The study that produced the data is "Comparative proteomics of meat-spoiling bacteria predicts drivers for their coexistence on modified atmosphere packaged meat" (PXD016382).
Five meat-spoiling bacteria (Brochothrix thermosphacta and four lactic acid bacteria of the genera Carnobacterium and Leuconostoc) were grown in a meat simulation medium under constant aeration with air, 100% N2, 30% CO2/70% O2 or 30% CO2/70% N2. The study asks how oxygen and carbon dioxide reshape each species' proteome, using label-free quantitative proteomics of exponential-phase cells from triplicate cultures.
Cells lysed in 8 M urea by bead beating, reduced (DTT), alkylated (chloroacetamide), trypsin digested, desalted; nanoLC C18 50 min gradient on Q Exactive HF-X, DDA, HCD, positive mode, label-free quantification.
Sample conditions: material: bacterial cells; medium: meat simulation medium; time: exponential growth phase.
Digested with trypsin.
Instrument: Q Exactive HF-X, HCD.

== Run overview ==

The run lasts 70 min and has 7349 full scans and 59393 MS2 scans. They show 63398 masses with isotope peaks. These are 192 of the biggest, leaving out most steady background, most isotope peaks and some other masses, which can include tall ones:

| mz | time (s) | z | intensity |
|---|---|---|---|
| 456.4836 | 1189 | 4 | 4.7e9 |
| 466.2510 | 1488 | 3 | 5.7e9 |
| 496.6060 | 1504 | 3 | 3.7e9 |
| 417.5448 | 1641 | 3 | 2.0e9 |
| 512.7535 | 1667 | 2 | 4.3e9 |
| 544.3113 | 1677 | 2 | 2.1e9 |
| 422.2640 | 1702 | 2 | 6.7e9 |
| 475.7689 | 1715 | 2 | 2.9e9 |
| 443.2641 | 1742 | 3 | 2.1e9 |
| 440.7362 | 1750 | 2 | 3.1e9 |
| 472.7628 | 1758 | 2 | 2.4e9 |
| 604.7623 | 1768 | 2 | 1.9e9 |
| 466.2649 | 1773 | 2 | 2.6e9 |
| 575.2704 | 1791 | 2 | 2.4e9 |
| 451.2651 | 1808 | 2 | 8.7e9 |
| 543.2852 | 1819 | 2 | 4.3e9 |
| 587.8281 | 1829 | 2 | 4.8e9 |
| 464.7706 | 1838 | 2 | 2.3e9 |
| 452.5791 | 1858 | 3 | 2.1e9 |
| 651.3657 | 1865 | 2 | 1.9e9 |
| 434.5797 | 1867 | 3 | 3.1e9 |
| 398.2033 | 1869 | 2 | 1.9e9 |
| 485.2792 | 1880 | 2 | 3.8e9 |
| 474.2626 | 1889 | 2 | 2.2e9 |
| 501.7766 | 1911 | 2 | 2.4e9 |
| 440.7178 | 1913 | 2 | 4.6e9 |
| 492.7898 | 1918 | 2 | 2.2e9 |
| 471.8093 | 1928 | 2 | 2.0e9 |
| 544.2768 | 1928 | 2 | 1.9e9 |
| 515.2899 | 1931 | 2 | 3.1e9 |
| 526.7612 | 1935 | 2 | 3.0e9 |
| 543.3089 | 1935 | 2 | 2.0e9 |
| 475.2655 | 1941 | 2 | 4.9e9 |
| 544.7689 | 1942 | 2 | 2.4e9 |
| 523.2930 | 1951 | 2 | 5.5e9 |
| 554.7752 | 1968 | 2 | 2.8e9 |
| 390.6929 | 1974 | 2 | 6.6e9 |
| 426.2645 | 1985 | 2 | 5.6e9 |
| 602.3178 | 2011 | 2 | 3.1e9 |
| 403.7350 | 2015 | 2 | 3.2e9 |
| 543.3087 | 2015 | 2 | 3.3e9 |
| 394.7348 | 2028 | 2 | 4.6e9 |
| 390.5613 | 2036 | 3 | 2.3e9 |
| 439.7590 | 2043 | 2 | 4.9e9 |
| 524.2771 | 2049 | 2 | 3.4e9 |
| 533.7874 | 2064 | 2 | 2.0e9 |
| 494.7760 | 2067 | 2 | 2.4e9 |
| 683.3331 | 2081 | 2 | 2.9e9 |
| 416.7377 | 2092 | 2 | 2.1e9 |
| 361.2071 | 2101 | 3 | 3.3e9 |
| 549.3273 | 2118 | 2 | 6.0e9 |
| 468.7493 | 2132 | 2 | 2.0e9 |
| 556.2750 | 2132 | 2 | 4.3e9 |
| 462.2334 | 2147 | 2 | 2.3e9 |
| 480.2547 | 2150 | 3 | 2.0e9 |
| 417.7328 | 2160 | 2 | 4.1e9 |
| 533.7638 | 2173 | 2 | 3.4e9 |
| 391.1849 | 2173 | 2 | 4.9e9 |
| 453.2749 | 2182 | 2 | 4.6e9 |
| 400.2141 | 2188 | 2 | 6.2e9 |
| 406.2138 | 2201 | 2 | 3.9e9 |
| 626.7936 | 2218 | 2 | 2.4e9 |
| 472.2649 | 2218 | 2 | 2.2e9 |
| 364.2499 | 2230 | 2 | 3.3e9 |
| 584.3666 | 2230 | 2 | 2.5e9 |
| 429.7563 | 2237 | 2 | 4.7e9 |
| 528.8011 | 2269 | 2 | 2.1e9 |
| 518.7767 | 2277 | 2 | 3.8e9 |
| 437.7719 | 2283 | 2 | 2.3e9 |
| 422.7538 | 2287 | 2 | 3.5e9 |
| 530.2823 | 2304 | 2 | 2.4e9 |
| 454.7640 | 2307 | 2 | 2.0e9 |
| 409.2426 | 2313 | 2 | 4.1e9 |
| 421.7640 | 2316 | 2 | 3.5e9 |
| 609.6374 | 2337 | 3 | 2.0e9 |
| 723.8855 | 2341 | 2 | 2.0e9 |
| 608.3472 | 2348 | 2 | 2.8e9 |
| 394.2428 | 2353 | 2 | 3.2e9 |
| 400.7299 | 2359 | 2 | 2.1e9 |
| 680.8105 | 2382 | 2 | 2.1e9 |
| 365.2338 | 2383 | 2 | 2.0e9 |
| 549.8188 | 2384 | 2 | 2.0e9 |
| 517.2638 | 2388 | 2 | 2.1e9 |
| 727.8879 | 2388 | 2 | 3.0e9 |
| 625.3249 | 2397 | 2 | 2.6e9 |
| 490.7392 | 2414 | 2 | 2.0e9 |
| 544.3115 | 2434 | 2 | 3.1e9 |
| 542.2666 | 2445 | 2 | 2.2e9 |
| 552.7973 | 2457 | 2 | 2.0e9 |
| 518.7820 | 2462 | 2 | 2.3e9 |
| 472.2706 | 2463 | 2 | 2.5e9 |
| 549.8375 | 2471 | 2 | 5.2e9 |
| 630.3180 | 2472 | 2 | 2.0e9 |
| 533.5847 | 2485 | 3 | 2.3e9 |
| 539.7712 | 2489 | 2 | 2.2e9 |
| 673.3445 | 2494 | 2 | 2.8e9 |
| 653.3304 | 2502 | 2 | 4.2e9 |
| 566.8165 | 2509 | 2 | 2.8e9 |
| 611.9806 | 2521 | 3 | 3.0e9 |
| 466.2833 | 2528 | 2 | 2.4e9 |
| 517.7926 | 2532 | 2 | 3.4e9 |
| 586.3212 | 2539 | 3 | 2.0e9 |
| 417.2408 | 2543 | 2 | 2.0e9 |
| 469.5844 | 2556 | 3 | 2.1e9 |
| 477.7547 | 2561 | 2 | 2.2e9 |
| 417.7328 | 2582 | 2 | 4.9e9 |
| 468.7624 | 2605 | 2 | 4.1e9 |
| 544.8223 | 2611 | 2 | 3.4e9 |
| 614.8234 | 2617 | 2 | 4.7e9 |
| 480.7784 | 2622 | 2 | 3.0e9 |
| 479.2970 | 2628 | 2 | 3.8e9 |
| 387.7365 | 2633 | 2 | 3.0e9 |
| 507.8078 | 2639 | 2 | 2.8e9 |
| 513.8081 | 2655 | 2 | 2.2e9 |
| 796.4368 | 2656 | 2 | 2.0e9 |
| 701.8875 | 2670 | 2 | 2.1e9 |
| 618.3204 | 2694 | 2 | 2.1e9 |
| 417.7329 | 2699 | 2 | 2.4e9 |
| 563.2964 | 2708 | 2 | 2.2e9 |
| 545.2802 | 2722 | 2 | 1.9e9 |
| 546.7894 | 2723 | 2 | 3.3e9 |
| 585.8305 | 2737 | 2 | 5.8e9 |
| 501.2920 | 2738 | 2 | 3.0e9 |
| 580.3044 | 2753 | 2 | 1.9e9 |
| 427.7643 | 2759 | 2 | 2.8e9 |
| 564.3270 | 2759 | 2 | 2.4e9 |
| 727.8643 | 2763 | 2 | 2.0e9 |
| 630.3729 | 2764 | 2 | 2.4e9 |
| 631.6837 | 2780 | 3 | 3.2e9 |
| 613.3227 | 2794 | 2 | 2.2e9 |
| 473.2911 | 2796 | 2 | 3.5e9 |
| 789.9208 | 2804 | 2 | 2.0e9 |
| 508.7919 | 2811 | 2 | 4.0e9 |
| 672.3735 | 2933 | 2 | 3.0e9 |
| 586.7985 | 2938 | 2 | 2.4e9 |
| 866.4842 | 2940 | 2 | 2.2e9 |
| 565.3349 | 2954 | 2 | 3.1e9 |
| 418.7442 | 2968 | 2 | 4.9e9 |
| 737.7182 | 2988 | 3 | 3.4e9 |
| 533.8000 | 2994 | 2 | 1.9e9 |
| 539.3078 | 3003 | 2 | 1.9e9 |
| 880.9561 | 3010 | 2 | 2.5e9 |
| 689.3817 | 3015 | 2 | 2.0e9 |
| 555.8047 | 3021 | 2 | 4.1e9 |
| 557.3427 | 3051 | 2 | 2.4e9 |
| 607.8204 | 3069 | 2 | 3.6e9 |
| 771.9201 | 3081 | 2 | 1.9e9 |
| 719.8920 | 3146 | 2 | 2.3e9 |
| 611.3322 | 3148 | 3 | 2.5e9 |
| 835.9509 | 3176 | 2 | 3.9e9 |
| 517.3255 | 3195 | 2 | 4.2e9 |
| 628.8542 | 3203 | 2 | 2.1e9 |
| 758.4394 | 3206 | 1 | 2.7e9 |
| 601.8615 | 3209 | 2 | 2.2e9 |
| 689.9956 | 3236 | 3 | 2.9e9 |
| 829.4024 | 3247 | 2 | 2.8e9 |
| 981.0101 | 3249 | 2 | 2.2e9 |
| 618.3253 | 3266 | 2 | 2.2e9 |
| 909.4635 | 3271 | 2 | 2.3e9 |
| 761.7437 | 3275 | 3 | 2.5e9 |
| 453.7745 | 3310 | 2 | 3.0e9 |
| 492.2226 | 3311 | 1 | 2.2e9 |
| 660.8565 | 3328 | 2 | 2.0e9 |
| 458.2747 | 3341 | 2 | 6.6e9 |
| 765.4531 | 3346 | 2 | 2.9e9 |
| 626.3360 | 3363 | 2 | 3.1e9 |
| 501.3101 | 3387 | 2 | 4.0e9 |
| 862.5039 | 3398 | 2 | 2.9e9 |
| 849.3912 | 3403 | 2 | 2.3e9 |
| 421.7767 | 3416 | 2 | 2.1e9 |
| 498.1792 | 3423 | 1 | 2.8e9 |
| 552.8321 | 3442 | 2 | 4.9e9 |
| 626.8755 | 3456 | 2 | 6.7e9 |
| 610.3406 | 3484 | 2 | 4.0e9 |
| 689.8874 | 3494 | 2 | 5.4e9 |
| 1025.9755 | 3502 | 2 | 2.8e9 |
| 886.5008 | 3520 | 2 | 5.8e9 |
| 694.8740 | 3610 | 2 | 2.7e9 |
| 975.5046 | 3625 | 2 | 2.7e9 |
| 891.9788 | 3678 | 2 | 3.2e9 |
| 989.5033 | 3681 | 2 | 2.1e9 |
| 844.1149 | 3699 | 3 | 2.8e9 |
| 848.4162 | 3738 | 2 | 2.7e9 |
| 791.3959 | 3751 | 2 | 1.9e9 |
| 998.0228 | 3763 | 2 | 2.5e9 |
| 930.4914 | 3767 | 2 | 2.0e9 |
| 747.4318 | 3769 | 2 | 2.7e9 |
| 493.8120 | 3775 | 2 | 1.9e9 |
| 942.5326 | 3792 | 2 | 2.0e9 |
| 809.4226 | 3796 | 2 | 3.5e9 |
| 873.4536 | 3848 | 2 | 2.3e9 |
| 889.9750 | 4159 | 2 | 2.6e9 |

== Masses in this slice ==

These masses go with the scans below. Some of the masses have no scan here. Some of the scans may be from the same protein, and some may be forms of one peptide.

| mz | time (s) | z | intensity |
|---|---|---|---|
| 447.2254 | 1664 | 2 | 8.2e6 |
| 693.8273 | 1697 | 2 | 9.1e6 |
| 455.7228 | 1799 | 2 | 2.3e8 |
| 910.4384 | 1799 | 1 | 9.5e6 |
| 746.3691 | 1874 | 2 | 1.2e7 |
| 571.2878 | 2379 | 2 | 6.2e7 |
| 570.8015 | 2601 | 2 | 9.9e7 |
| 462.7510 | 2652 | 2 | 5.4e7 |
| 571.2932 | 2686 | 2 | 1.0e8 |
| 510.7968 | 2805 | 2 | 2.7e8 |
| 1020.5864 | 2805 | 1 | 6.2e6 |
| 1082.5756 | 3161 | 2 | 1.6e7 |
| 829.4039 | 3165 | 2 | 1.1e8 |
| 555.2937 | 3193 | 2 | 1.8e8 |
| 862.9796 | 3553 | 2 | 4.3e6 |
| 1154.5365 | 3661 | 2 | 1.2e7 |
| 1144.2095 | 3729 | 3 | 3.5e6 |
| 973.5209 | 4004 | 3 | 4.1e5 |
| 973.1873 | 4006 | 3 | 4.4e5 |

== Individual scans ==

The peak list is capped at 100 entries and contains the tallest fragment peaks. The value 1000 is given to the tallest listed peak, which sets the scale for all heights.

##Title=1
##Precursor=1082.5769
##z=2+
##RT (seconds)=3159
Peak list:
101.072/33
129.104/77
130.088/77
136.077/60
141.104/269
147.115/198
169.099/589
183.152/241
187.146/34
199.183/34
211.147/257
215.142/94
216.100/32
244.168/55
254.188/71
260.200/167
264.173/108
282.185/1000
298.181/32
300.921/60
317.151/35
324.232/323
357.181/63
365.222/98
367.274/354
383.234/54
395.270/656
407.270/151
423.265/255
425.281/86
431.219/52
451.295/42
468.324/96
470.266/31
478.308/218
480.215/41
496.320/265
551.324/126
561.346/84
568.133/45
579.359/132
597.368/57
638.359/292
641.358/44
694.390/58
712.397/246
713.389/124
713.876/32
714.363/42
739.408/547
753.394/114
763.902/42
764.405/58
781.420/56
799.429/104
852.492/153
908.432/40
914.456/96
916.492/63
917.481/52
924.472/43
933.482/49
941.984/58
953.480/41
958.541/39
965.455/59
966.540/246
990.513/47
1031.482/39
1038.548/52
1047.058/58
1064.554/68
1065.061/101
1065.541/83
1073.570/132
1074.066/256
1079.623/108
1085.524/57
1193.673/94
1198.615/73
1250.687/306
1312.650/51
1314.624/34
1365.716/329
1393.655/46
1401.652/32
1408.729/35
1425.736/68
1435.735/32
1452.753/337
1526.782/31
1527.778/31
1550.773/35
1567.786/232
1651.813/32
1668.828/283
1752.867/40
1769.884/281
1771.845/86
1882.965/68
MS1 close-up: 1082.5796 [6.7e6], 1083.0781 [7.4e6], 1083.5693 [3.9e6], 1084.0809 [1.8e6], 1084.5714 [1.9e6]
Marked peaks: {"y1 +K": 147.115, "y2 +I": 260.200, "y3 +Y": 423.265, "y4 +Q": 551.324, "y5 +S": 638.359, "y6 +T": 739.408, "y7 +I": 852.492, "y8 +N": 966.540, "y9 +L": 1079.623, "y10 +N": 1193.673, "y11 +G": 1250.687, "y12 +N[+0.9840]": 1365.716, "y13 +S": 1452.753, "y14 +D": 1567.786, "y15 +T": 1668.828, "y16 +T": 1769.884, "y17 +L": 1882.965, "y17^2": 941.984, "y19^2 +PI": 1047.058, "b2 +AP": 169.099, "b3 +I": 282.185, "b4 +L": 395.270, "b5 +T": 496.320, "b6 +T": 597.368, "b7 +D": 712.397, "b8 +S": 799.429, "b9 +N[+0.9840]": 914.456, "b11 +GN": 1085.524, "b12 +L": 1198.615, "b13 +N": 1312.650, "b14 +I": 1425.736, "b15 +T": 1526.782, "y1-18": 129.104, "y1-17": 130.088, "y13-17": 1435.735, "y15-17": 1651.813, "y19-17^2": 1038.548, "b3-18": 264.173, "b5-18": 478.308, "b6-18": 579.359, "b7-18": 694.390, "b8-18": 781.420, "a2": 141.104, "a3": 254.188, "a4": 367.274, "a5": 468.324, "precursor-18^2": 1073.570, "precursor-17^2": 1074.066, "int PI-28": 183.152, "int LT-28": 187.146, "int PI": 211.147, "int LT": 215.142, "int SQ": 216.100, "int TSQ": 317.151, "int PIL": 324.232, "int PILT": 425.281, "int LTTD": 431.219, "int TSQY": 480.215, "int PILTTD": 641.358, "imm. Q": 101.072, "imm. Y": 136.077, "b15+i": 1527.778}
First choice: APILTTDSN[+0.9840]GNLNITSQYIK, near certain
Source protein: dextransucrase (KIJ07_01180, A0ABS7V231)

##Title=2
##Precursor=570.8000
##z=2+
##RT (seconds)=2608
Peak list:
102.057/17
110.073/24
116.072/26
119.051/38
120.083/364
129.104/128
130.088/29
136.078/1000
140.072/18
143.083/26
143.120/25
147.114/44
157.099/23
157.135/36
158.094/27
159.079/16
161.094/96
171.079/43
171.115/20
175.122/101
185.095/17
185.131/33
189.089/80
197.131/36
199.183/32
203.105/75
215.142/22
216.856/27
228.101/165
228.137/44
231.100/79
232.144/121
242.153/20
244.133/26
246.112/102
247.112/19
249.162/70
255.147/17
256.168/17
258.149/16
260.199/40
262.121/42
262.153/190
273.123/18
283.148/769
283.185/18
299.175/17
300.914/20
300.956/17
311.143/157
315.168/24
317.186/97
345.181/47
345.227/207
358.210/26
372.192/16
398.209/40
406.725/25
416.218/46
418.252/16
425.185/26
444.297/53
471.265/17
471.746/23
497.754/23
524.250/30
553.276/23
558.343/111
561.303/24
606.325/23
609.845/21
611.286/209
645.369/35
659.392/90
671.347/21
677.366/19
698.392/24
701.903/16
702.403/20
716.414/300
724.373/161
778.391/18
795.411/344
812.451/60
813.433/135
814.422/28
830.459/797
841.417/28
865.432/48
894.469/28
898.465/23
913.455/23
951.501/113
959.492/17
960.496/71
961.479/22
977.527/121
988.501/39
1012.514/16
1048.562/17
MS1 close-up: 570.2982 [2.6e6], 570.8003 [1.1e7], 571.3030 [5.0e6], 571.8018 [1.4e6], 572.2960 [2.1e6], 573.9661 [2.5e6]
Marked peaks: {"y1 +R": 175.122, "y2 +G": 232.144, "y3 +L": 345.227, "y4 +V": 444.297, "y5 +N": 558.343, "y6 +T": 659.392, "y7 +G": 716.414, "y8 +N": 830.459, "y9 +F": 977.527, "b2 +YF": 311.143, "b3 +N": 425.185, "y1-17": 158.094, "y8-18": 812.451, "y8-17": 813.433, "y8-18^2": 406.725, "y9-17": 960.496, "a2": 283.148, "int LG-28": 143.120, "int GT": 159.079, "int LG": 171.115, "int FN": 262.121, "int NGT": 273.123, "int TNV": 315.168, "int GTNV": 372.192, "imm. F": 120.083, "imm. Y": 136.078}
First choice: YFNGTNVLGR, near certain
Source protein: dextransucrase (KIJ07_01180, A0ABS7V231)
Probable co-eluting peptide: TSGVAISFDSR/2 at m/z 570.30, with b2 189.089, b3 246.112, y2 262.153, b4 345.181, b5 416.218, y4 524.250, y5 611.286, y6 724.373, y7 795.411, y9 951.501

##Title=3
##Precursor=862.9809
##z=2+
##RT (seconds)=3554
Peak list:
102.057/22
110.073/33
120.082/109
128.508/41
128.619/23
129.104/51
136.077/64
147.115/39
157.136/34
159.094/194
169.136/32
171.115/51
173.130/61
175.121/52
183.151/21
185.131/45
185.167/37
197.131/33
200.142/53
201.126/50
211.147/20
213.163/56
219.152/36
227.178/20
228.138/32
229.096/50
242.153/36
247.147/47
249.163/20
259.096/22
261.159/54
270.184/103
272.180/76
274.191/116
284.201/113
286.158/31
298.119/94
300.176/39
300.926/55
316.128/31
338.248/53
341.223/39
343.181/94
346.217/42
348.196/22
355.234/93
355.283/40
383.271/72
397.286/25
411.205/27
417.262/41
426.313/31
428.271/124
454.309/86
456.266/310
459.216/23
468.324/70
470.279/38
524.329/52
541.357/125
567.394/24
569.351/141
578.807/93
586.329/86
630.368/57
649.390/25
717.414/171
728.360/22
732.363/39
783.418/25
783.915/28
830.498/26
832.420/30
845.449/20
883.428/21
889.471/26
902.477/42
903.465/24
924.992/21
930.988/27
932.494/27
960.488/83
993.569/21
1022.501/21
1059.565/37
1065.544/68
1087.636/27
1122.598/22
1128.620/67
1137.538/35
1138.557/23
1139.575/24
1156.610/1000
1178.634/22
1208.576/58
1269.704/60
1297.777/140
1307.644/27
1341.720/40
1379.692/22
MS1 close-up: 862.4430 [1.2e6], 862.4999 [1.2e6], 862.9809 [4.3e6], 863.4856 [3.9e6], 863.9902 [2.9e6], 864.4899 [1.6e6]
Marked peaks: {"y1 +R": 175.121, "y2 +V": 274.191, "y5 +LQD": 630.368, "y7 +SD": 832.420, "y8 +A": 903.465, "y9 +G": 960.488, "y10 +V": 1059.565, "y11 +P": 1156.610, "y11^2": 578.807, "y12 +I": 1269.704, "b2 +LG": 171.115, "b3 +V": 270.184, "b4 +W": 456.266, "b5 +I": 569.351, "y6-17": 728.360, "y11-17": 1139.575, "a4": 428.271, "a5": 541.357, "int VGA": 228.138, "int GVW": 343.181, "imm. W": 159.094}
First choice: LGVWIPVGASDLQDVR, near certain
Source protein: dextransucrase (KIJ07_01180, A0ABS7V231)

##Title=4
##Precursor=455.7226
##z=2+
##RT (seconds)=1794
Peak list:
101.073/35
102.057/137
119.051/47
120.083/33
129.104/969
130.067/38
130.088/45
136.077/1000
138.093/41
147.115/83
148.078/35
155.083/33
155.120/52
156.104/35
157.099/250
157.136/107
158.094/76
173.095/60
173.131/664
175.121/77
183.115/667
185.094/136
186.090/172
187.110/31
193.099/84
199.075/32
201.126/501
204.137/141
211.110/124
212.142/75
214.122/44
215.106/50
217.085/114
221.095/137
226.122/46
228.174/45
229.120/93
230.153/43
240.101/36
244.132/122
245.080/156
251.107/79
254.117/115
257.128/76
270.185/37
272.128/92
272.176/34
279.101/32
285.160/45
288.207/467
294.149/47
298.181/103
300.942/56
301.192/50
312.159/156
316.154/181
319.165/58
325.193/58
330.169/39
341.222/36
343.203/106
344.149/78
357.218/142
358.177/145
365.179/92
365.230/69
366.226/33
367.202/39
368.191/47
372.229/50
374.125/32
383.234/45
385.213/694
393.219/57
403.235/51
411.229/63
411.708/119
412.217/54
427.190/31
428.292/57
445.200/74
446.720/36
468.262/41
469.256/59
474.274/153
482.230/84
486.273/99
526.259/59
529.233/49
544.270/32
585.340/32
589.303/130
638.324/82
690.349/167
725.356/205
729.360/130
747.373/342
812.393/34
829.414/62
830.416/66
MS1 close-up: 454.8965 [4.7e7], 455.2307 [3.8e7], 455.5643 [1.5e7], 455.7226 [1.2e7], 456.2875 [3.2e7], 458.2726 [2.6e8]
Marked peaks: {"y1 +R": 175.121, "y2 +L": 288.207, "y3 +D": 403.235, "y4 +A": 474.274, "y5 +D": 589.303, "y6 +T": 690.349, "y7 +G": 747.373, "b2 +YG": 221.095, "y1-17": 158.094, "y7-18": 729.360, "a2": 193.099, "a3": 294.149, "precursor-18^2": 446.720, "imm. Y": 136.077}
First choice: YGTDADLR, near certain
Source protein: dextransucrase (KIJ07_01180, A0ABS7V231)

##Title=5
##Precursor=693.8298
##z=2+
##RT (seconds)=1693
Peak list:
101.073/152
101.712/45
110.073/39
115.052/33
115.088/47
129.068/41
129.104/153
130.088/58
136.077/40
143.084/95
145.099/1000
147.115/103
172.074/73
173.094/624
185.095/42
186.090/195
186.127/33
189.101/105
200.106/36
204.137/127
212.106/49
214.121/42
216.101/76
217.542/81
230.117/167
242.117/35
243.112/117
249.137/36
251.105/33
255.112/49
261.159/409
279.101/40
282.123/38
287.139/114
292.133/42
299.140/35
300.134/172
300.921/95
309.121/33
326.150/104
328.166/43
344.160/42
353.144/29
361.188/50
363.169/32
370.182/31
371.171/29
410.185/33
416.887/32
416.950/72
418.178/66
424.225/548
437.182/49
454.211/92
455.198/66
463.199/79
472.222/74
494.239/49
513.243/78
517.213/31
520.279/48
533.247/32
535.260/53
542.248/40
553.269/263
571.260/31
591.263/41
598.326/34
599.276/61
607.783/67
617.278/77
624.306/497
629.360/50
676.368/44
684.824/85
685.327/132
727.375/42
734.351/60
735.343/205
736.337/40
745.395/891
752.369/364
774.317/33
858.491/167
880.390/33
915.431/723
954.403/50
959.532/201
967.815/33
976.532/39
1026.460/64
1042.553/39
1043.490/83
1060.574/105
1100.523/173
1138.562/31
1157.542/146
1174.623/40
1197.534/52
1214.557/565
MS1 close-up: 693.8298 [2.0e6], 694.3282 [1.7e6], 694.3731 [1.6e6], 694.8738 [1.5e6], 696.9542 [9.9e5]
Marked peaks: {"y1 +K": 147.115, "y2 +G": 204.137, "y3 +G": 261.159, "y4 +Y": 424.225, "y5 +E": 553.269, "y6 +A": 624.306, "y7 +Q": 752.369, "y8 +Y": 915.431, "y9 +Q": 1043.490, "y10 +G": 1100.523, "y11 +G": 1157.542, "y12 +G": 1214.557, "y12^2": 607.783, "b2 +TA": 173.094, "b3 +G": 230.117, "b4 +G": 287.139, "b5 +G": 344.160, "b6 +Q": 472.222, "y1-18": 129.104, "y1-17": 130.088, "y2-18": 186.127, "y5-18": 535.260, "y7-18": 734.351, "y7-17": 735.343, "y9-17": 1026.460, "y9-18^2": 513.243, "y10-17^2": 542.248, "y12-17": 1197.534, "y12-17^2": 599.276, "b3-18": 212.106, "b5-18": 326.150, "b6-18": 454.211, "b6-17": 455.198, "b7-18": 617.278, "a2": 145.099, "precursor-18^2": 684.824, "int GG": 115.052, "int AG": 129.068, "int GGG": 172.074, "int GQ": 186.090, "int QA": 200.106, "int GGQ": 243.112, "int QY": 292.133, "int GGGQ": 300.134, "int YQA": 363.169, "imm. Q": 101.073, "imm. Y": 136.077, "precursor-18^2+i": 685.327}
First choice: TAGGGQYQAEYGGK, near certain
Source protein: dextransucrase (KIJ07_01180, A0ABS7V231)

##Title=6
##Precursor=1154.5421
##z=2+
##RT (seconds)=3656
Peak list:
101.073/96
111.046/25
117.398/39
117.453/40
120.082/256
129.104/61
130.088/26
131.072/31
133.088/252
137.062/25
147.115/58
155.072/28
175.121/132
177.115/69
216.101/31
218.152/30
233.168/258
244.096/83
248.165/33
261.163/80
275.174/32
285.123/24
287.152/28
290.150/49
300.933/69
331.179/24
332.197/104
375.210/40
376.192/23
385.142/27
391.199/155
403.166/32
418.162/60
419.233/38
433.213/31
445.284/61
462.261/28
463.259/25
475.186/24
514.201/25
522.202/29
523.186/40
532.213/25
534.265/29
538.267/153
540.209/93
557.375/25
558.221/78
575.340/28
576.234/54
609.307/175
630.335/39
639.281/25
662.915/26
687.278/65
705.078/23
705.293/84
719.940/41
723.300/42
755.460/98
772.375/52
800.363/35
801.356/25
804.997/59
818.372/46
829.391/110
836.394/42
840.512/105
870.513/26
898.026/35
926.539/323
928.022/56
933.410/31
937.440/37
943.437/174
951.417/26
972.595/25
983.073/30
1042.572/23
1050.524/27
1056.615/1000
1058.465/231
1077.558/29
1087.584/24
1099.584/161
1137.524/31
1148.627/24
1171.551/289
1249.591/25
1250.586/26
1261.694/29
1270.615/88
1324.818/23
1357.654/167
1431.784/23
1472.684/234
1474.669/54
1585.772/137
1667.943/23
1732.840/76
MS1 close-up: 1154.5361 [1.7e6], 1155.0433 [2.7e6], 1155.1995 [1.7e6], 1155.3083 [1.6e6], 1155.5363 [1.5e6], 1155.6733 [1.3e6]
Marked peaks: {"y1 +R": 175.121, "y2 +D": 290.150, "y3 +T": 391.199, "y4 +F": 538.267, "y5 +A": 609.307, "y6 +Y": 772.375, "y7 +G": 829.391, "y8 +N": 943.437, "y9 +D": 1058.465, "y10 +I": 1171.551, "y11 +V": 1270.615, "y12 +S": 1357.654, "y13 +D": 1472.684, "y14 +L": 1585.772, "y15 +F": 1732.840, "b4": 418.162, "b5 +G": 475.186, "b6 +T": 576.234, "b7 +F": 723.300, "b8 +L": 836.394, "b9 +D": 951.417, "b11 +SV": 1137.524, "y17-17^2": 937.440, "b3-18": 285.123, "b6-18": 558.221, "b7-18": 705.293, "b8-18": 818.372, "b9-18": 933.410, "int SQ": 216.101, "int FL-28": 233.168, "int QD": 244.096, "int FL": 261.163, "int FLD": 376.192, "int GTFL": 419.233, "imm. Q": 101.073, "imm. F": 120.082}
First choice: SSQDGTFLDSVIDNGYAFTDR, near certain
Source protein: dextransucrase (KIJ07_01180, A0ABS7V231)

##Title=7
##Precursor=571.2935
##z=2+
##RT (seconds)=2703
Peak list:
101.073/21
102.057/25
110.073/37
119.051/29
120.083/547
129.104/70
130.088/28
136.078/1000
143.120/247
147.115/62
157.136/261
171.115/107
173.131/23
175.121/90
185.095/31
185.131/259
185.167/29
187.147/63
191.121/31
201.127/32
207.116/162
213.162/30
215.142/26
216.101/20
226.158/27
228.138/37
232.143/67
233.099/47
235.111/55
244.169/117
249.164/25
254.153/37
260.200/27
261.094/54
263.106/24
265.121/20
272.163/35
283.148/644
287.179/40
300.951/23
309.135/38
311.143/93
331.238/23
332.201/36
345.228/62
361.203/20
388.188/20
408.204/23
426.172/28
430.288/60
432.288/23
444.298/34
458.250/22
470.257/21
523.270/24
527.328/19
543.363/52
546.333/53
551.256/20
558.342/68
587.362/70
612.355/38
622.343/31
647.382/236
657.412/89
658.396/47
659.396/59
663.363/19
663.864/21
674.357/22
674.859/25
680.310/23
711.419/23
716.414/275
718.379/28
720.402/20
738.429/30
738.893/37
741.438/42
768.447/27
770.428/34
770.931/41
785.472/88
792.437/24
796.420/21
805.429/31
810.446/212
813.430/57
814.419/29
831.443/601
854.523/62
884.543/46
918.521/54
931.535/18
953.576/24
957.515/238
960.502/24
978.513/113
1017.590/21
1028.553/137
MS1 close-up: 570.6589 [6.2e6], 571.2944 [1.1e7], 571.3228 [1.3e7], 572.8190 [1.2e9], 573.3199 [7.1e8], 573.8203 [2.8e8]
Compared with scan 2, the neutral mass is about 0.99 Da heavier. Recurring here: scan 2's b2, y1, y2, y3, y4, y5, y6 and y7. Shifted by that mass: scan 2's b3 to 426.172, y8 to 831.443, y9 to 978.513.
Marked peaks: {"y1 +R": 175.121, "y2 +G": 232.143, "y3 +L": 345.228, "y4 +V": 444.298, "y5 +N": 558.342, "y6 +T": 659.396, "y7 +G": 716.414, "y8 +N[+0.9840]": 831.443, "y9 +F": 978.513, "b2 +YF": 311.143, "b3 +N[+0.9840]": 426.172, "y8-18": 813.430, "y8-17": 814.419, "y9-18": 960.502, "a2": 283.148, "int LG-28": 143.120, "int LG": 171.115, "int VL-28": 185.167, "int VL": 213.162, "int TN": 216.101, "int FN[+0.9840]-28": 235.111, "int FN[+0.9840]": 263.106, "imm. F": 120.083, "imm. Y": 136.078}
First choice: YFN[+0.9840]GTNVLGR, near certain
Source protein: dextransucrase (KIJ07_01180, A0ABS7V231)

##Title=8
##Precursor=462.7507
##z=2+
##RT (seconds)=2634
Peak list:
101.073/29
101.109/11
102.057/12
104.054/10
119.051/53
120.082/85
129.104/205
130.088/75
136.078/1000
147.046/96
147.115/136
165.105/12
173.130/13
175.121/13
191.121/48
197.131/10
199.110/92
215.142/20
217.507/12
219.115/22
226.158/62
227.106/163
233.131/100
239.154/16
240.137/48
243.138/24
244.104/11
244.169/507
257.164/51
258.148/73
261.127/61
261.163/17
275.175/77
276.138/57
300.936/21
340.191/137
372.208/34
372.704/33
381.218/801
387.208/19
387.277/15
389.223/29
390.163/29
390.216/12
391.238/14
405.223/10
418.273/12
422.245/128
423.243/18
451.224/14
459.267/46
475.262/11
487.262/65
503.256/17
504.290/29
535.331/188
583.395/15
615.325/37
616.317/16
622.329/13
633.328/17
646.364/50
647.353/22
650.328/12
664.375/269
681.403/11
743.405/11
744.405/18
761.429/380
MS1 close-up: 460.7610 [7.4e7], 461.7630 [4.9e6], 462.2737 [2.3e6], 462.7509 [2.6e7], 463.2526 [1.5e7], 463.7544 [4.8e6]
Marked peaks: {"y1 +K": 147.115, "y2 +Q": 275.175, "y3 +F": 422.245, "y4 +L": 535.331, "y5 +E": 664.375, "y6 +P": 761.429, "y6^2": 381.218, "b2 +YP": 261.127, "b4 +EL": 503.256, "b5 +F": 650.328, "y1-18": 129.104, "y1-17": 130.088, "y2-18": 257.164, "y2-17": 258.148, "y3-17": 405.223, "y5-18": 646.364, "y5-17": 647.353, "y6-17": 744.405, "y6-18^2": 372.208, "y6-17^2": 372.704, "a2": 233.131, "a4": 475.262, "a5": 622.329, "int PE-28": 199.110, "int EL-28": 215.142, "int PE": 227.106, "int EL": 243.138, "int LF": 261.163, "int FQ": 276.138, "int PEL": 340.191, "int LFQ": 389.223, "int PELF": 487.262, "int PELFQ": 615.325, "imm. Q": 101.073, "imm. K": 101.109, "imm. E": 102.057, "imm. F": 120.082, "imm. Y": 136.078}
First choice: YPELFQK, near certain
Source protein: dextransucrase (KIJ07_01180, A0ABS7V231)

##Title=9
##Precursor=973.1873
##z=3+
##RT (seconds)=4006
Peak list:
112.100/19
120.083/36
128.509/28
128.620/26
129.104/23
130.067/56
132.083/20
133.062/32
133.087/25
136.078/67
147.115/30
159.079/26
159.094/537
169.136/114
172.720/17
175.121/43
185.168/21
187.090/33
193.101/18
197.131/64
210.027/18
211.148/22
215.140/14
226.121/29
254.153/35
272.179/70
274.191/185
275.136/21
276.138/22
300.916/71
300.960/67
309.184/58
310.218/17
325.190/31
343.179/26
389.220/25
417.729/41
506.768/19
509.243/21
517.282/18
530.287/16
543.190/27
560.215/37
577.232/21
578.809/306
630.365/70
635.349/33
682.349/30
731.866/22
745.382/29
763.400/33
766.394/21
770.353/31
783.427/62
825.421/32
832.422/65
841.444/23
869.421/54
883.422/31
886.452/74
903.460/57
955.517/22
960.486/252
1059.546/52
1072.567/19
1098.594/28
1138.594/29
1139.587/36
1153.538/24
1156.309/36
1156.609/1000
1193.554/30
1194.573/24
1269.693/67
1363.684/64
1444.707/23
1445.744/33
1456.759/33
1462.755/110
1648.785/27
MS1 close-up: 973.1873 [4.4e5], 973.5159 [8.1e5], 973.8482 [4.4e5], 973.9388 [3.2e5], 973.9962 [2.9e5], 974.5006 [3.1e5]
Compared with scan 3, the neutral mass is about 1192.59 Da heavier. The peaks in common include scan 3's y5, y7, y8, y9, y10, y11, y11^2 and y12. Shifted by that mass: scan 3's b2 to 1363.684 (b14 here), b3 to 1462.755 (b15 here).
Marked peaks: {"y1 +R": 175.121, "y2 +V": 274.191, "y3 +D": 389.220, "y4 +Q": 517.282, "y5 +L": 630.365, "y6 +D": 745.382, "y7 +S": 832.422, "y8 +A": 903.460, "y9 +G": 960.486, "y10 +V": 1059.546, "y10^2": 530.287, "y11 +P": 1156.609, "y11^2": 578.809, "y12 +I": 1269.693, "y12^2": 635.349, "b6": 577.232, "b9 +PLV": 886.452, "b12 +SGY": 1193.554, "b14 +LG": 1363.684, "b15 +V": 1462.755, "y11-18": 1138.594, "y11-17": 1139.587, "b6-17": 560.215, "b8-17": 770.353, "b9-17": 869.421, "b15-17": 1445.744, "a2": 193.101, "int AS": 159.079, "int PV-28": 169.136, "int PV": 197.131, "int PL": 211.148, "int PVG": 254.153, "int PLV": 310.218, "int NPL": 325.190, "int GVW": 343.179, "imm. Y": 136.078, "imm. W": 159.094}
First choice: GYGANNPLVSGYLGVWIPVGASDLQDVR, very likely
Source protein: dextransucrase (KIJ07_01180, A0ABS7V231)

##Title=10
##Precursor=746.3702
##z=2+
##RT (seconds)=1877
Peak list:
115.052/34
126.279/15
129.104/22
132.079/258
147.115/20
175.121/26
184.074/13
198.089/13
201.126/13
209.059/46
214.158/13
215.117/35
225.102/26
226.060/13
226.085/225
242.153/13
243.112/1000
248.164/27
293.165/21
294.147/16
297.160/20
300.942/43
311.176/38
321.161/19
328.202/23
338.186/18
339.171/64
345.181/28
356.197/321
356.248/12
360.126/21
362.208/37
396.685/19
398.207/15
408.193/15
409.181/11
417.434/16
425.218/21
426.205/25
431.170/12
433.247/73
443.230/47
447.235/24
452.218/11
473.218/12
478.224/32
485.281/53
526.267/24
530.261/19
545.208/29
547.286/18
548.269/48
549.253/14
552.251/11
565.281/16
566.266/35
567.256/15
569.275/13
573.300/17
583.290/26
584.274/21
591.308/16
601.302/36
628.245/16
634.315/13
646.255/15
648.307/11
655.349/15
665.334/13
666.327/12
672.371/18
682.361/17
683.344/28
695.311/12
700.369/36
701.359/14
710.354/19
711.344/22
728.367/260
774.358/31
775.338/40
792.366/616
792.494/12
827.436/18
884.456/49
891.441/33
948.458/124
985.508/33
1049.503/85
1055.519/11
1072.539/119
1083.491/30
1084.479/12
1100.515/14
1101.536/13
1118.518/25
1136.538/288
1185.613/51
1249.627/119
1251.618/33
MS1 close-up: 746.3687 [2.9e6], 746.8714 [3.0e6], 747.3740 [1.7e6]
Marked peaks: {"y1 +K": 147.115, "y2 +T": 248.164, "y3 +N": 362.208, "y4 +A": 433.247, "y5 +D": 548.269, "y6 +M[+15.9949]": 695.311, "y7 +P": 792.366, "y7^2": 396.685, "y8 +V": 891.441, "y9 +G": 948.458, "y10 +T": 1049.503, "y11 +S": 1136.538, "y12 +I": 1249.627, "b2 +NQ": 243.112, "b3 +I": 356.197, "b4 +S": 443.230, "b6 +TG": 601.302, "b7 +V": 700.369, "y1-18": 129.104, "y3-17": 345.181, "y5-18": 530.261, "y7-64": 728.367, "y7-18": 774.358, "y7-17": 775.338, "y8-64": 827.436, "y9-64": 884.456, "y10-64": 985.508, "y11-64": 1072.539, "y11-18": 1118.518, "b2-18": 225.102, "b2-17": 226.085, "b3-18": 338.186, "b3-17": 339.171, "b4-18": 425.218, "b4-17": 426.205, "b5-18": 526.267, "b6-18": 583.290, "b6-17": 584.274, "b7-18": 682.361, "b7-17": 683.344, "a2": 215.117, "a3": 328.202, "a7": 672.371, "int IS": 201.126, "int QI-28": 214.158, "int QI": 242.153, "int PM[+15.9949]D": 360.126, "int PM[+15.9949]DAN": 545.208, "int PM[+15.9949]DANT": 646.255}
First choice: NQISTGVPM[+15.9949]DANTK, near certain
Source protein: dextransucrase (KIJ07_01180, A0ABS7V231)

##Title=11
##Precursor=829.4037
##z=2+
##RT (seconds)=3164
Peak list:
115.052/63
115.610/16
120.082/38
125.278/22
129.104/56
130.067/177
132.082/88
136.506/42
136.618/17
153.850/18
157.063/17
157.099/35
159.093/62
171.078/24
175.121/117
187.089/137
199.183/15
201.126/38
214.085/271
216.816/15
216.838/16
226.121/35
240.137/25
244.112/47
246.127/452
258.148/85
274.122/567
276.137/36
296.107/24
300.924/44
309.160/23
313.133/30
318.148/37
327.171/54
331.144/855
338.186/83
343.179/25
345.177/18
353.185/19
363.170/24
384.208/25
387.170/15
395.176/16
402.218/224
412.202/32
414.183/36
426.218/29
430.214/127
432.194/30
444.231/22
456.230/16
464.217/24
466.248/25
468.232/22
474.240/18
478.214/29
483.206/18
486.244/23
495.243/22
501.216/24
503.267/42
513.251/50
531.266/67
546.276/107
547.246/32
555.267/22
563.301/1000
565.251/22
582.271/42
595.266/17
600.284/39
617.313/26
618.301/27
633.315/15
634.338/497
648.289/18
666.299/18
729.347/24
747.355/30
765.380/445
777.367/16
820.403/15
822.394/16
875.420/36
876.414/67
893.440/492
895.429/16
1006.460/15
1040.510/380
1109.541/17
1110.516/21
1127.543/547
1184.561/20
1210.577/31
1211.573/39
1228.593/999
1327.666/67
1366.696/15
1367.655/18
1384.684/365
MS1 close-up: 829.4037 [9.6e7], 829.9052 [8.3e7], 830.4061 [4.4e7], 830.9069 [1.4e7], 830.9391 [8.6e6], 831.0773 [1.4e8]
Marked peaks: {"y1 +R": 175.121, "y2 +Y": 338.186, "y3 +Q": 466.248, "y4 +P": 563.301, "y5 +A": 634.338, "y6 +M": 765.380, "y7 +Q": 893.440, "y8 +F": 1040.510, "y9 +S": 1127.543, "y10 +T": 1228.593, "y11 +V": 1327.666, "y12 +G": 1384.684, "b2 +SW": 274.122, "b3 +G": 331.144, "b4 +V": 430.214, "b5 +T": 531.266, "b6 +S": 618.301, "y4-17": 546.276, "y5-17": 617.313, "y7-17": 876.414, "y9-18": 1109.541, "y9-17": 1110.516, "y9-18^2": 555.267, "y10-18": 1210.577, "y10-17": 1211.573, "y12-17": 1367.655, "y13-17^2": 777.367, "b3-18": 313.133, "b4-18": 412.202, "b5-18": 513.251, "b6-18": 600.284, "b7-18": 747.355, "b8-18": 875.420, "b9-18": 1006.460, "a2": 246.127, "a4": 402.218, "a5": 503.267, "precursor-18^2": 820.403, "int GV-28": 129.104, "int GV": 157.099, "int VT": 201.126, "int PQ": 226.121, "int GVT-18": 240.137, "int WG": 244.112, "int GVT": 258.148, "int FQ": 276.137, "int WGV": 343.179, "int SFQ": 363.170, "int WGVT": 444.231, "int TSFQ": 464.217, "int FQMA": 478.214, "imm. F": 120.082, "imm. W": 159.093}
First choice: SWGVTSFQMAPQYR, near certain
Source protein: dextransucrase (KIJ07_01180, A0ABS7V231)

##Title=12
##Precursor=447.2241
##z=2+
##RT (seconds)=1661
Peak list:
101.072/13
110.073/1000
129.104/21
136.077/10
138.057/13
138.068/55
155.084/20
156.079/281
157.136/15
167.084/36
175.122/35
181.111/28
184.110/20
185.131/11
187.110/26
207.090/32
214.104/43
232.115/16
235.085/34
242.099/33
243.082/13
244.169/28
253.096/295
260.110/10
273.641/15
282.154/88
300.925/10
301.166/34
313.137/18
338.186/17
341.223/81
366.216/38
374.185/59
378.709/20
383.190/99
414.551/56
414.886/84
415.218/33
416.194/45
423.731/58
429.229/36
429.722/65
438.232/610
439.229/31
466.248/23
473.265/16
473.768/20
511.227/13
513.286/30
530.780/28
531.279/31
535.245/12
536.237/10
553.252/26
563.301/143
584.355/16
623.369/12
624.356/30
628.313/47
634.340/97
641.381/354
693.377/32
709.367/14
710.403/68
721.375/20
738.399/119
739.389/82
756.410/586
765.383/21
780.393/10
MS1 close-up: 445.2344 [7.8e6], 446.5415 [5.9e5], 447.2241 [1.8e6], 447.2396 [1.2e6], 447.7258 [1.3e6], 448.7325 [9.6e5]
Compared with scan 11, this peptide measures about 764.36 Da lighter. The peaks in common include that scan's y1, y2, y3, y4, y5 and y6.
Marked peaks: {"y1 +R": 175.122, "y2 +Y": 338.186, "y3 +Q": 466.248, "y4 +P": 563.301, "y4^2": 282.154, "y5 +A": 634.340, "y6 +M": 765.383, "y6^2": 383.190, "b2 +QM": 260.110, "y4-17^2": 273.641, "b2-18": 242.099, "b2-17": 243.082, "b3-18": 313.137, "a1": 101.072, "a2": 232.115, "imm. Y": 136.077}
First choice: QMAPQYR, very likely
Source protein: dextransucrase (KIJ07_01180, A0ABS7V231)

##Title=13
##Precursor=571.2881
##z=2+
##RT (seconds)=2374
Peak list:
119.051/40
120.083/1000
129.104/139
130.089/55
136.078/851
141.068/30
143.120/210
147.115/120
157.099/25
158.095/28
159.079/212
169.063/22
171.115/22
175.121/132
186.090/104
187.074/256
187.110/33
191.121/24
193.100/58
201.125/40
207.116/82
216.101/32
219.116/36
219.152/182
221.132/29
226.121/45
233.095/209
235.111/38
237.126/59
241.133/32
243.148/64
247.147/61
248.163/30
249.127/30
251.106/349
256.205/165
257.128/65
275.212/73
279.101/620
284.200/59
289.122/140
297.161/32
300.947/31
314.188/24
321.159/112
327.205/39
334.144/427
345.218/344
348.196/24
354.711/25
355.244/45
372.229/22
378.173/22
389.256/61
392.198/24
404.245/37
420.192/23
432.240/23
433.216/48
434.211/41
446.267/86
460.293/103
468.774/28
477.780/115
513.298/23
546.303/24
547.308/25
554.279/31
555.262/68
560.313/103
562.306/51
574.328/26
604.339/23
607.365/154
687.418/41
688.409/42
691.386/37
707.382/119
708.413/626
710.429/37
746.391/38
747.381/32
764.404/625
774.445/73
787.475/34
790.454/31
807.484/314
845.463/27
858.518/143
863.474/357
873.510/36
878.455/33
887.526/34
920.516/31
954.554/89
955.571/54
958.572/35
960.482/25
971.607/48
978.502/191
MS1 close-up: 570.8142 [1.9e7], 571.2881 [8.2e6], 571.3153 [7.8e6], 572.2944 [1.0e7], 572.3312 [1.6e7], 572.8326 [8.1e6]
Marked peaks: {"y1 +K": 147.115, "y2 +T": 248.163, "y3 +P": 345.218, "y4 +T": 446.267, "y5 +N": 560.313, "y6 +F": 707.382, "y7 +G": 764.404, "y8 +V": 863.474, "y8^2": 432.240, "y9 +D": 978.502, "b2 +YD": 279.101, "b3 +V": 378.173, "y1-18": 129.104, "y1-17": 130.089, "y3-18": 327.205, "y7-18": 746.391, "y7-17": 747.381, "y8-18": 845.463, "y9-18": 960.482, "a2": 251.106, "int VG": 157.099, "int NT": 216.101, "int GFNT": 420.192, "imm. F": 120.083, "imm. Y": 136.078}
First choice: YDVGFNTPTK, near certain
Source protein: dextransucrase (KIJ07_01180, A0ABS7V231)
Probable co-eluting peptide: DAFVTFANKK/2 at m/z 570.81, with b2 187.074, y2 275.212, b3 334.144, y3 389.256, b4 433.216, y4 460.293, y5 607.365, y6 708.413, y7 807.484, y8 954.554

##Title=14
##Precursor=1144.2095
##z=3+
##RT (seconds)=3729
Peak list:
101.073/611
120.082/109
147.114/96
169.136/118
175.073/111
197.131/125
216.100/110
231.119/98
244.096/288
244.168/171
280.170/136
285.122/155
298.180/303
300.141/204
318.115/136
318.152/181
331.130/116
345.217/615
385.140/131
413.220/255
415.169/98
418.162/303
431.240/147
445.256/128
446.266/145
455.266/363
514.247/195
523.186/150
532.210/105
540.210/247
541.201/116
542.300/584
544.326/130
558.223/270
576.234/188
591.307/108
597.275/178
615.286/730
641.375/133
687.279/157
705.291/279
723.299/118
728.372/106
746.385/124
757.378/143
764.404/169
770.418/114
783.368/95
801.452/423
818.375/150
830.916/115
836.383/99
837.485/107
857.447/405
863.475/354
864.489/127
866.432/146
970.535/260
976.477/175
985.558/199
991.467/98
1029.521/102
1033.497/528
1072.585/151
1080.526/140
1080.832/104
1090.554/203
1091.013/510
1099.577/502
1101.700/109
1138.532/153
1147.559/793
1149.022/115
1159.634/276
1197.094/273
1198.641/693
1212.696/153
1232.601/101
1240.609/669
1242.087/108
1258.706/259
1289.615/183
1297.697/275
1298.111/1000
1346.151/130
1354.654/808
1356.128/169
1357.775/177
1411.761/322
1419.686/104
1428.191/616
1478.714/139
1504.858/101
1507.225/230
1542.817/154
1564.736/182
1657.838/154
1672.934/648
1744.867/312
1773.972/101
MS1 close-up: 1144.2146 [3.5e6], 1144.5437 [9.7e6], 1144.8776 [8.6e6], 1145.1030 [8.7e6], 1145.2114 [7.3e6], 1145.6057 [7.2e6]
Compared with scan 6, this peptide measures about 1122.54 Da heavier. Shared peaks include that scan's b4, b6, b7 and b8.
Marked peaks: {"y1 +K": 147.114, "y3 +PT": 345.217, "y4 +T": 446.266, "y7 +GFN": 764.404, "y8 +V": 863.475, "y13^2": 757.378, "y14^2 +F": 830.916, "y15^2 +A": 866.432, "y17^2 +GY": 976.477, "y18^2 +N": 1033.497, "y19^2 +D": 1091.013, "y20^2 +I": 1147.559, "y21^2 +V": 1197.094, "y22^2 +S": 1240.609, "y23^2 +D": 1298.111, "y24^2 +L": 1354.654, "y25^2 +F": 1428.191, "y26^2 +T": 1478.714, "y27^2 +G": 1507.225, "y28^2 +D": 1564.736, "b2 +SS": 175.073, "b4 +QD": 418.162, "b6 +GT": 576.234, "b7 +F": 723.299, "b8 +L": 836.383, "y5-18": 542.300, "y7-18": 746.385, "y23-17^2": 1289.615, "y24-17^2": 1346.151, "y25-17^2": 1419.686, "b3-18": 285.122, "b6-18": 558.223, "b7-18": 705.291, "b8-18": 818.375, "b12-18": 1232.601, "precursor-17^3": 1138.532, "int SQ": 216.100, "int QD": 244.096, "int SQD": 331.130, "imm. Q": 101.073, "imm. F": 120.082}
First choice: SSQDGTFLDSVIDNGYAFTDRYDVGFNTPTK, near certain
Source protein: dextransucrase (KIJ07_01180, A0ABS7V231)
Probable co-eluting peptide: VMSLLSDMNVVELSEVSPNPK/2 at m/z 1144.59, with b2 231.119, y2 244.168, b3 318.152, b4 431.240, y4 455.266, b5 544.326, y7 770.418, y8 857.447, y9 970.535, b9 991.467, y10 1099.577, y11 1198.641, y13 1411.761, y15 1657.838, y16 1744.867

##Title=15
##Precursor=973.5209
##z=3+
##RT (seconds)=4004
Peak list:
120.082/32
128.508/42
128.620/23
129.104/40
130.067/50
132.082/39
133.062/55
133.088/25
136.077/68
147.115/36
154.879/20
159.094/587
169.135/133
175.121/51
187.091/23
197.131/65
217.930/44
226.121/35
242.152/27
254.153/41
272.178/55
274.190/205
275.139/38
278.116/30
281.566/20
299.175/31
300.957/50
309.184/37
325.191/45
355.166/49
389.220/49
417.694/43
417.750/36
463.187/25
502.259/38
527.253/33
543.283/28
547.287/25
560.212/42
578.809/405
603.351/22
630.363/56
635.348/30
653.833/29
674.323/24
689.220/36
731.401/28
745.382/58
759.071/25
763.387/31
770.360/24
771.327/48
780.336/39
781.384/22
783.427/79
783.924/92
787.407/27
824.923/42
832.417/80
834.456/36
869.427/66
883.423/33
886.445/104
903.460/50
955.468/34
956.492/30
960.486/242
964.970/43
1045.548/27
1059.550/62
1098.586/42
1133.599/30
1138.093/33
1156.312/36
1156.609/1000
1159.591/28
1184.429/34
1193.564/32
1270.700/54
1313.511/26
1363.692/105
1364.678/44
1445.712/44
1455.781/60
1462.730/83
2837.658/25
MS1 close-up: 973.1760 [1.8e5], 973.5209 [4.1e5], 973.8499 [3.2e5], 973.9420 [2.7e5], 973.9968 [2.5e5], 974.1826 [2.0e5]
Marked peaks: {"y1 +R": 175.121, "y2 +V": 274.190, "y3 +D": 389.220, "y5 +LQ": 630.363, "y6 +D": 745.382, "y7 +S": 832.417, "y8 +A": 903.460, "y9 +G": 960.486, "y10 +V": 1059.550, "y11 +P": 1156.609, "y11^2": 578.809, "y12^2 +I": 635.348, "y13 +W": 1455.781, "b3 +GYG": 278.116, "b9": 886.445, "b12 +SGY": 1193.564, "b14 +LG": 1363.692, "b15 +V": 1462.730, "b6-17": 560.212, "b8-17": 770.360, "b9-17": 869.427, "b10-18": 955.468, "b15-17": 1445.712, "int PV-28": 169.135, "int PV": 197.131, "int LQ": 242.152, "int PVG": 254.153, "int NPL": 325.191, "int PVGASD": 527.253, "imm. Y": 136.077, "imm. W": 159.094}
First choice: GYGANNPLVSGYLGVWIPVGASDLQDVR picked at isotope +1, very likely
Source protein: dextransucrase (KIJ07_01180, A0ABS7V231)

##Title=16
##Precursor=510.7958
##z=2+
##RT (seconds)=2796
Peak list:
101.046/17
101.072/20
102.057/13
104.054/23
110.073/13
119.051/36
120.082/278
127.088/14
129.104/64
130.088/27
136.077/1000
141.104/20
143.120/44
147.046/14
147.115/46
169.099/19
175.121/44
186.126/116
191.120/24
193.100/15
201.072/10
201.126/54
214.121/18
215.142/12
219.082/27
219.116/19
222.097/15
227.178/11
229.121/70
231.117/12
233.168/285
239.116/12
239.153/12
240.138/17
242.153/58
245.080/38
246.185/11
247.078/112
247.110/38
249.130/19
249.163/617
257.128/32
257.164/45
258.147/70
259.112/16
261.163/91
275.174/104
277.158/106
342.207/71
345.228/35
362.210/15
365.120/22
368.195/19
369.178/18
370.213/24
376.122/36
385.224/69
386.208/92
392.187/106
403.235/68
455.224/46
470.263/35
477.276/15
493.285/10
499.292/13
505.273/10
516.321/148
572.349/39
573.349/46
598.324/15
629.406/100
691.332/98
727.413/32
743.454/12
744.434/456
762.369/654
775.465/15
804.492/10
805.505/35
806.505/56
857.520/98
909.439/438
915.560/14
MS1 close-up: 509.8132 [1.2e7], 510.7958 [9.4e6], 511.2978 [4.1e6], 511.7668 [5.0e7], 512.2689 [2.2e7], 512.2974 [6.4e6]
Marked peaks: {"y1 +K": 147.115, "y2 +Q": 275.174, "y3 +Q": 403.235, "y4 +L": 516.321, "y5 +I": 629.406, "y6 +D": 744.434, "y7 +L": 857.520, "b2 +YL": 277.158, "b3 +D": 392.187, "b4 +I": 505.273, "y1-18": 129.104, "y1-17": 130.088, "y2-18": 257.164, "y2-17": 258.147, "y3-18": 385.224, "y3-17": 386.208, "y4-17": 499.292, "y6-17": 727.413, "a2": 249.163, "a4": 477.276, "int LD-28": 201.126, "int IL": 227.178, "int LD": 229.121, "int LQ": 242.153, "int QQ": 257.128, "int LDI": 342.207, "int LQQ": 370.213, "imm. Q": 101.072, "imm. Y": 136.077}
First choice: YLDILQQK, near certain
Source protein: dextransucrase (KIJ07_01180, A0ABS7V231)

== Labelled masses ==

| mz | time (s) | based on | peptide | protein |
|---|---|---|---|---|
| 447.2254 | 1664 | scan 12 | QMAPQYR | dextransucrase (A0ABS7V231) |
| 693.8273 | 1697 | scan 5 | TAGGGQYQAEYGGK | dextransucrase (A0ABS7V231) |
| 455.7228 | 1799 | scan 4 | YGTDADLR | dextransucrase (A0ABS7V231) |
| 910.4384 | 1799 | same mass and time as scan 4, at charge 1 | YGTDADLR | dextransucrase (A0ABS7V231) |
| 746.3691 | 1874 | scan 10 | NQISTGVPM[+15.9949]DANTK | dextransucrase (A0ABS7V231) |
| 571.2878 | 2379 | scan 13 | YDVGFNTPTK | dextransucrase (A0ABS7V231) |
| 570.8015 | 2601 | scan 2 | YFNGTNVLGR | dextransucrase (A0ABS7V231) |
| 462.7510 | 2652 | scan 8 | YPELFQK | dextransucrase (A0ABS7V231) |
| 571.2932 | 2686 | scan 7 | YFN[+0.9840]GTNVLGR | dextransucrase (A0ABS7V231) |
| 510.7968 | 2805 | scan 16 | YLDILQQK | dextransucrase (A0ABS7V231) |
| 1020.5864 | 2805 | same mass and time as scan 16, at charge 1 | YLDILQQK | dextransucrase (A0ABS7V231) |
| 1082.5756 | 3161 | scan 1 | APILTTDSN[+0.9840]GNLNITSQYIK | dextransucrase (A0ABS7V231) |
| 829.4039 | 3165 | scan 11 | SWGVTSFQMAPQYR | dextransucrase (A0ABS7V231) |
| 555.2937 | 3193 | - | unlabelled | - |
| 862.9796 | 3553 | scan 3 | LGVWIPVGASDLQDVR | dextransucrase (A0ABS7V231) |
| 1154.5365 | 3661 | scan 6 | SSQDGTFLDSVIDNGYAFTDR | dextransucrase (A0ABS7V231) |
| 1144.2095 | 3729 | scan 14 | SSQDGTFLDSVIDNGYAFTDRYDVGFNTPTK | dextransucrase (A0ABS7V231) |
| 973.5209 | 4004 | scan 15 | GYGANNPLVSGYLGVWIPVGASDLQDVR picked at isotope +1 | dextransucrase (A0ABS7V231) |
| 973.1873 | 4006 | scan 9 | GYGANNPLVSGYLGVWIPVGASDLQDVR | dextransucrase (A0ABS7V231) |

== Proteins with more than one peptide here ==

- Scans 1, 2, 3, 4, 5, 6, 7, 8, 9, 10, 11, 12, 13, 14, 15 and 16: 14 peptides of dextransucrase (KIJ07_01180, A0ABS7V231). These scans cover residues 819-866, 927-979, 1036-1078 and 1086-1095 of its 1870 residues.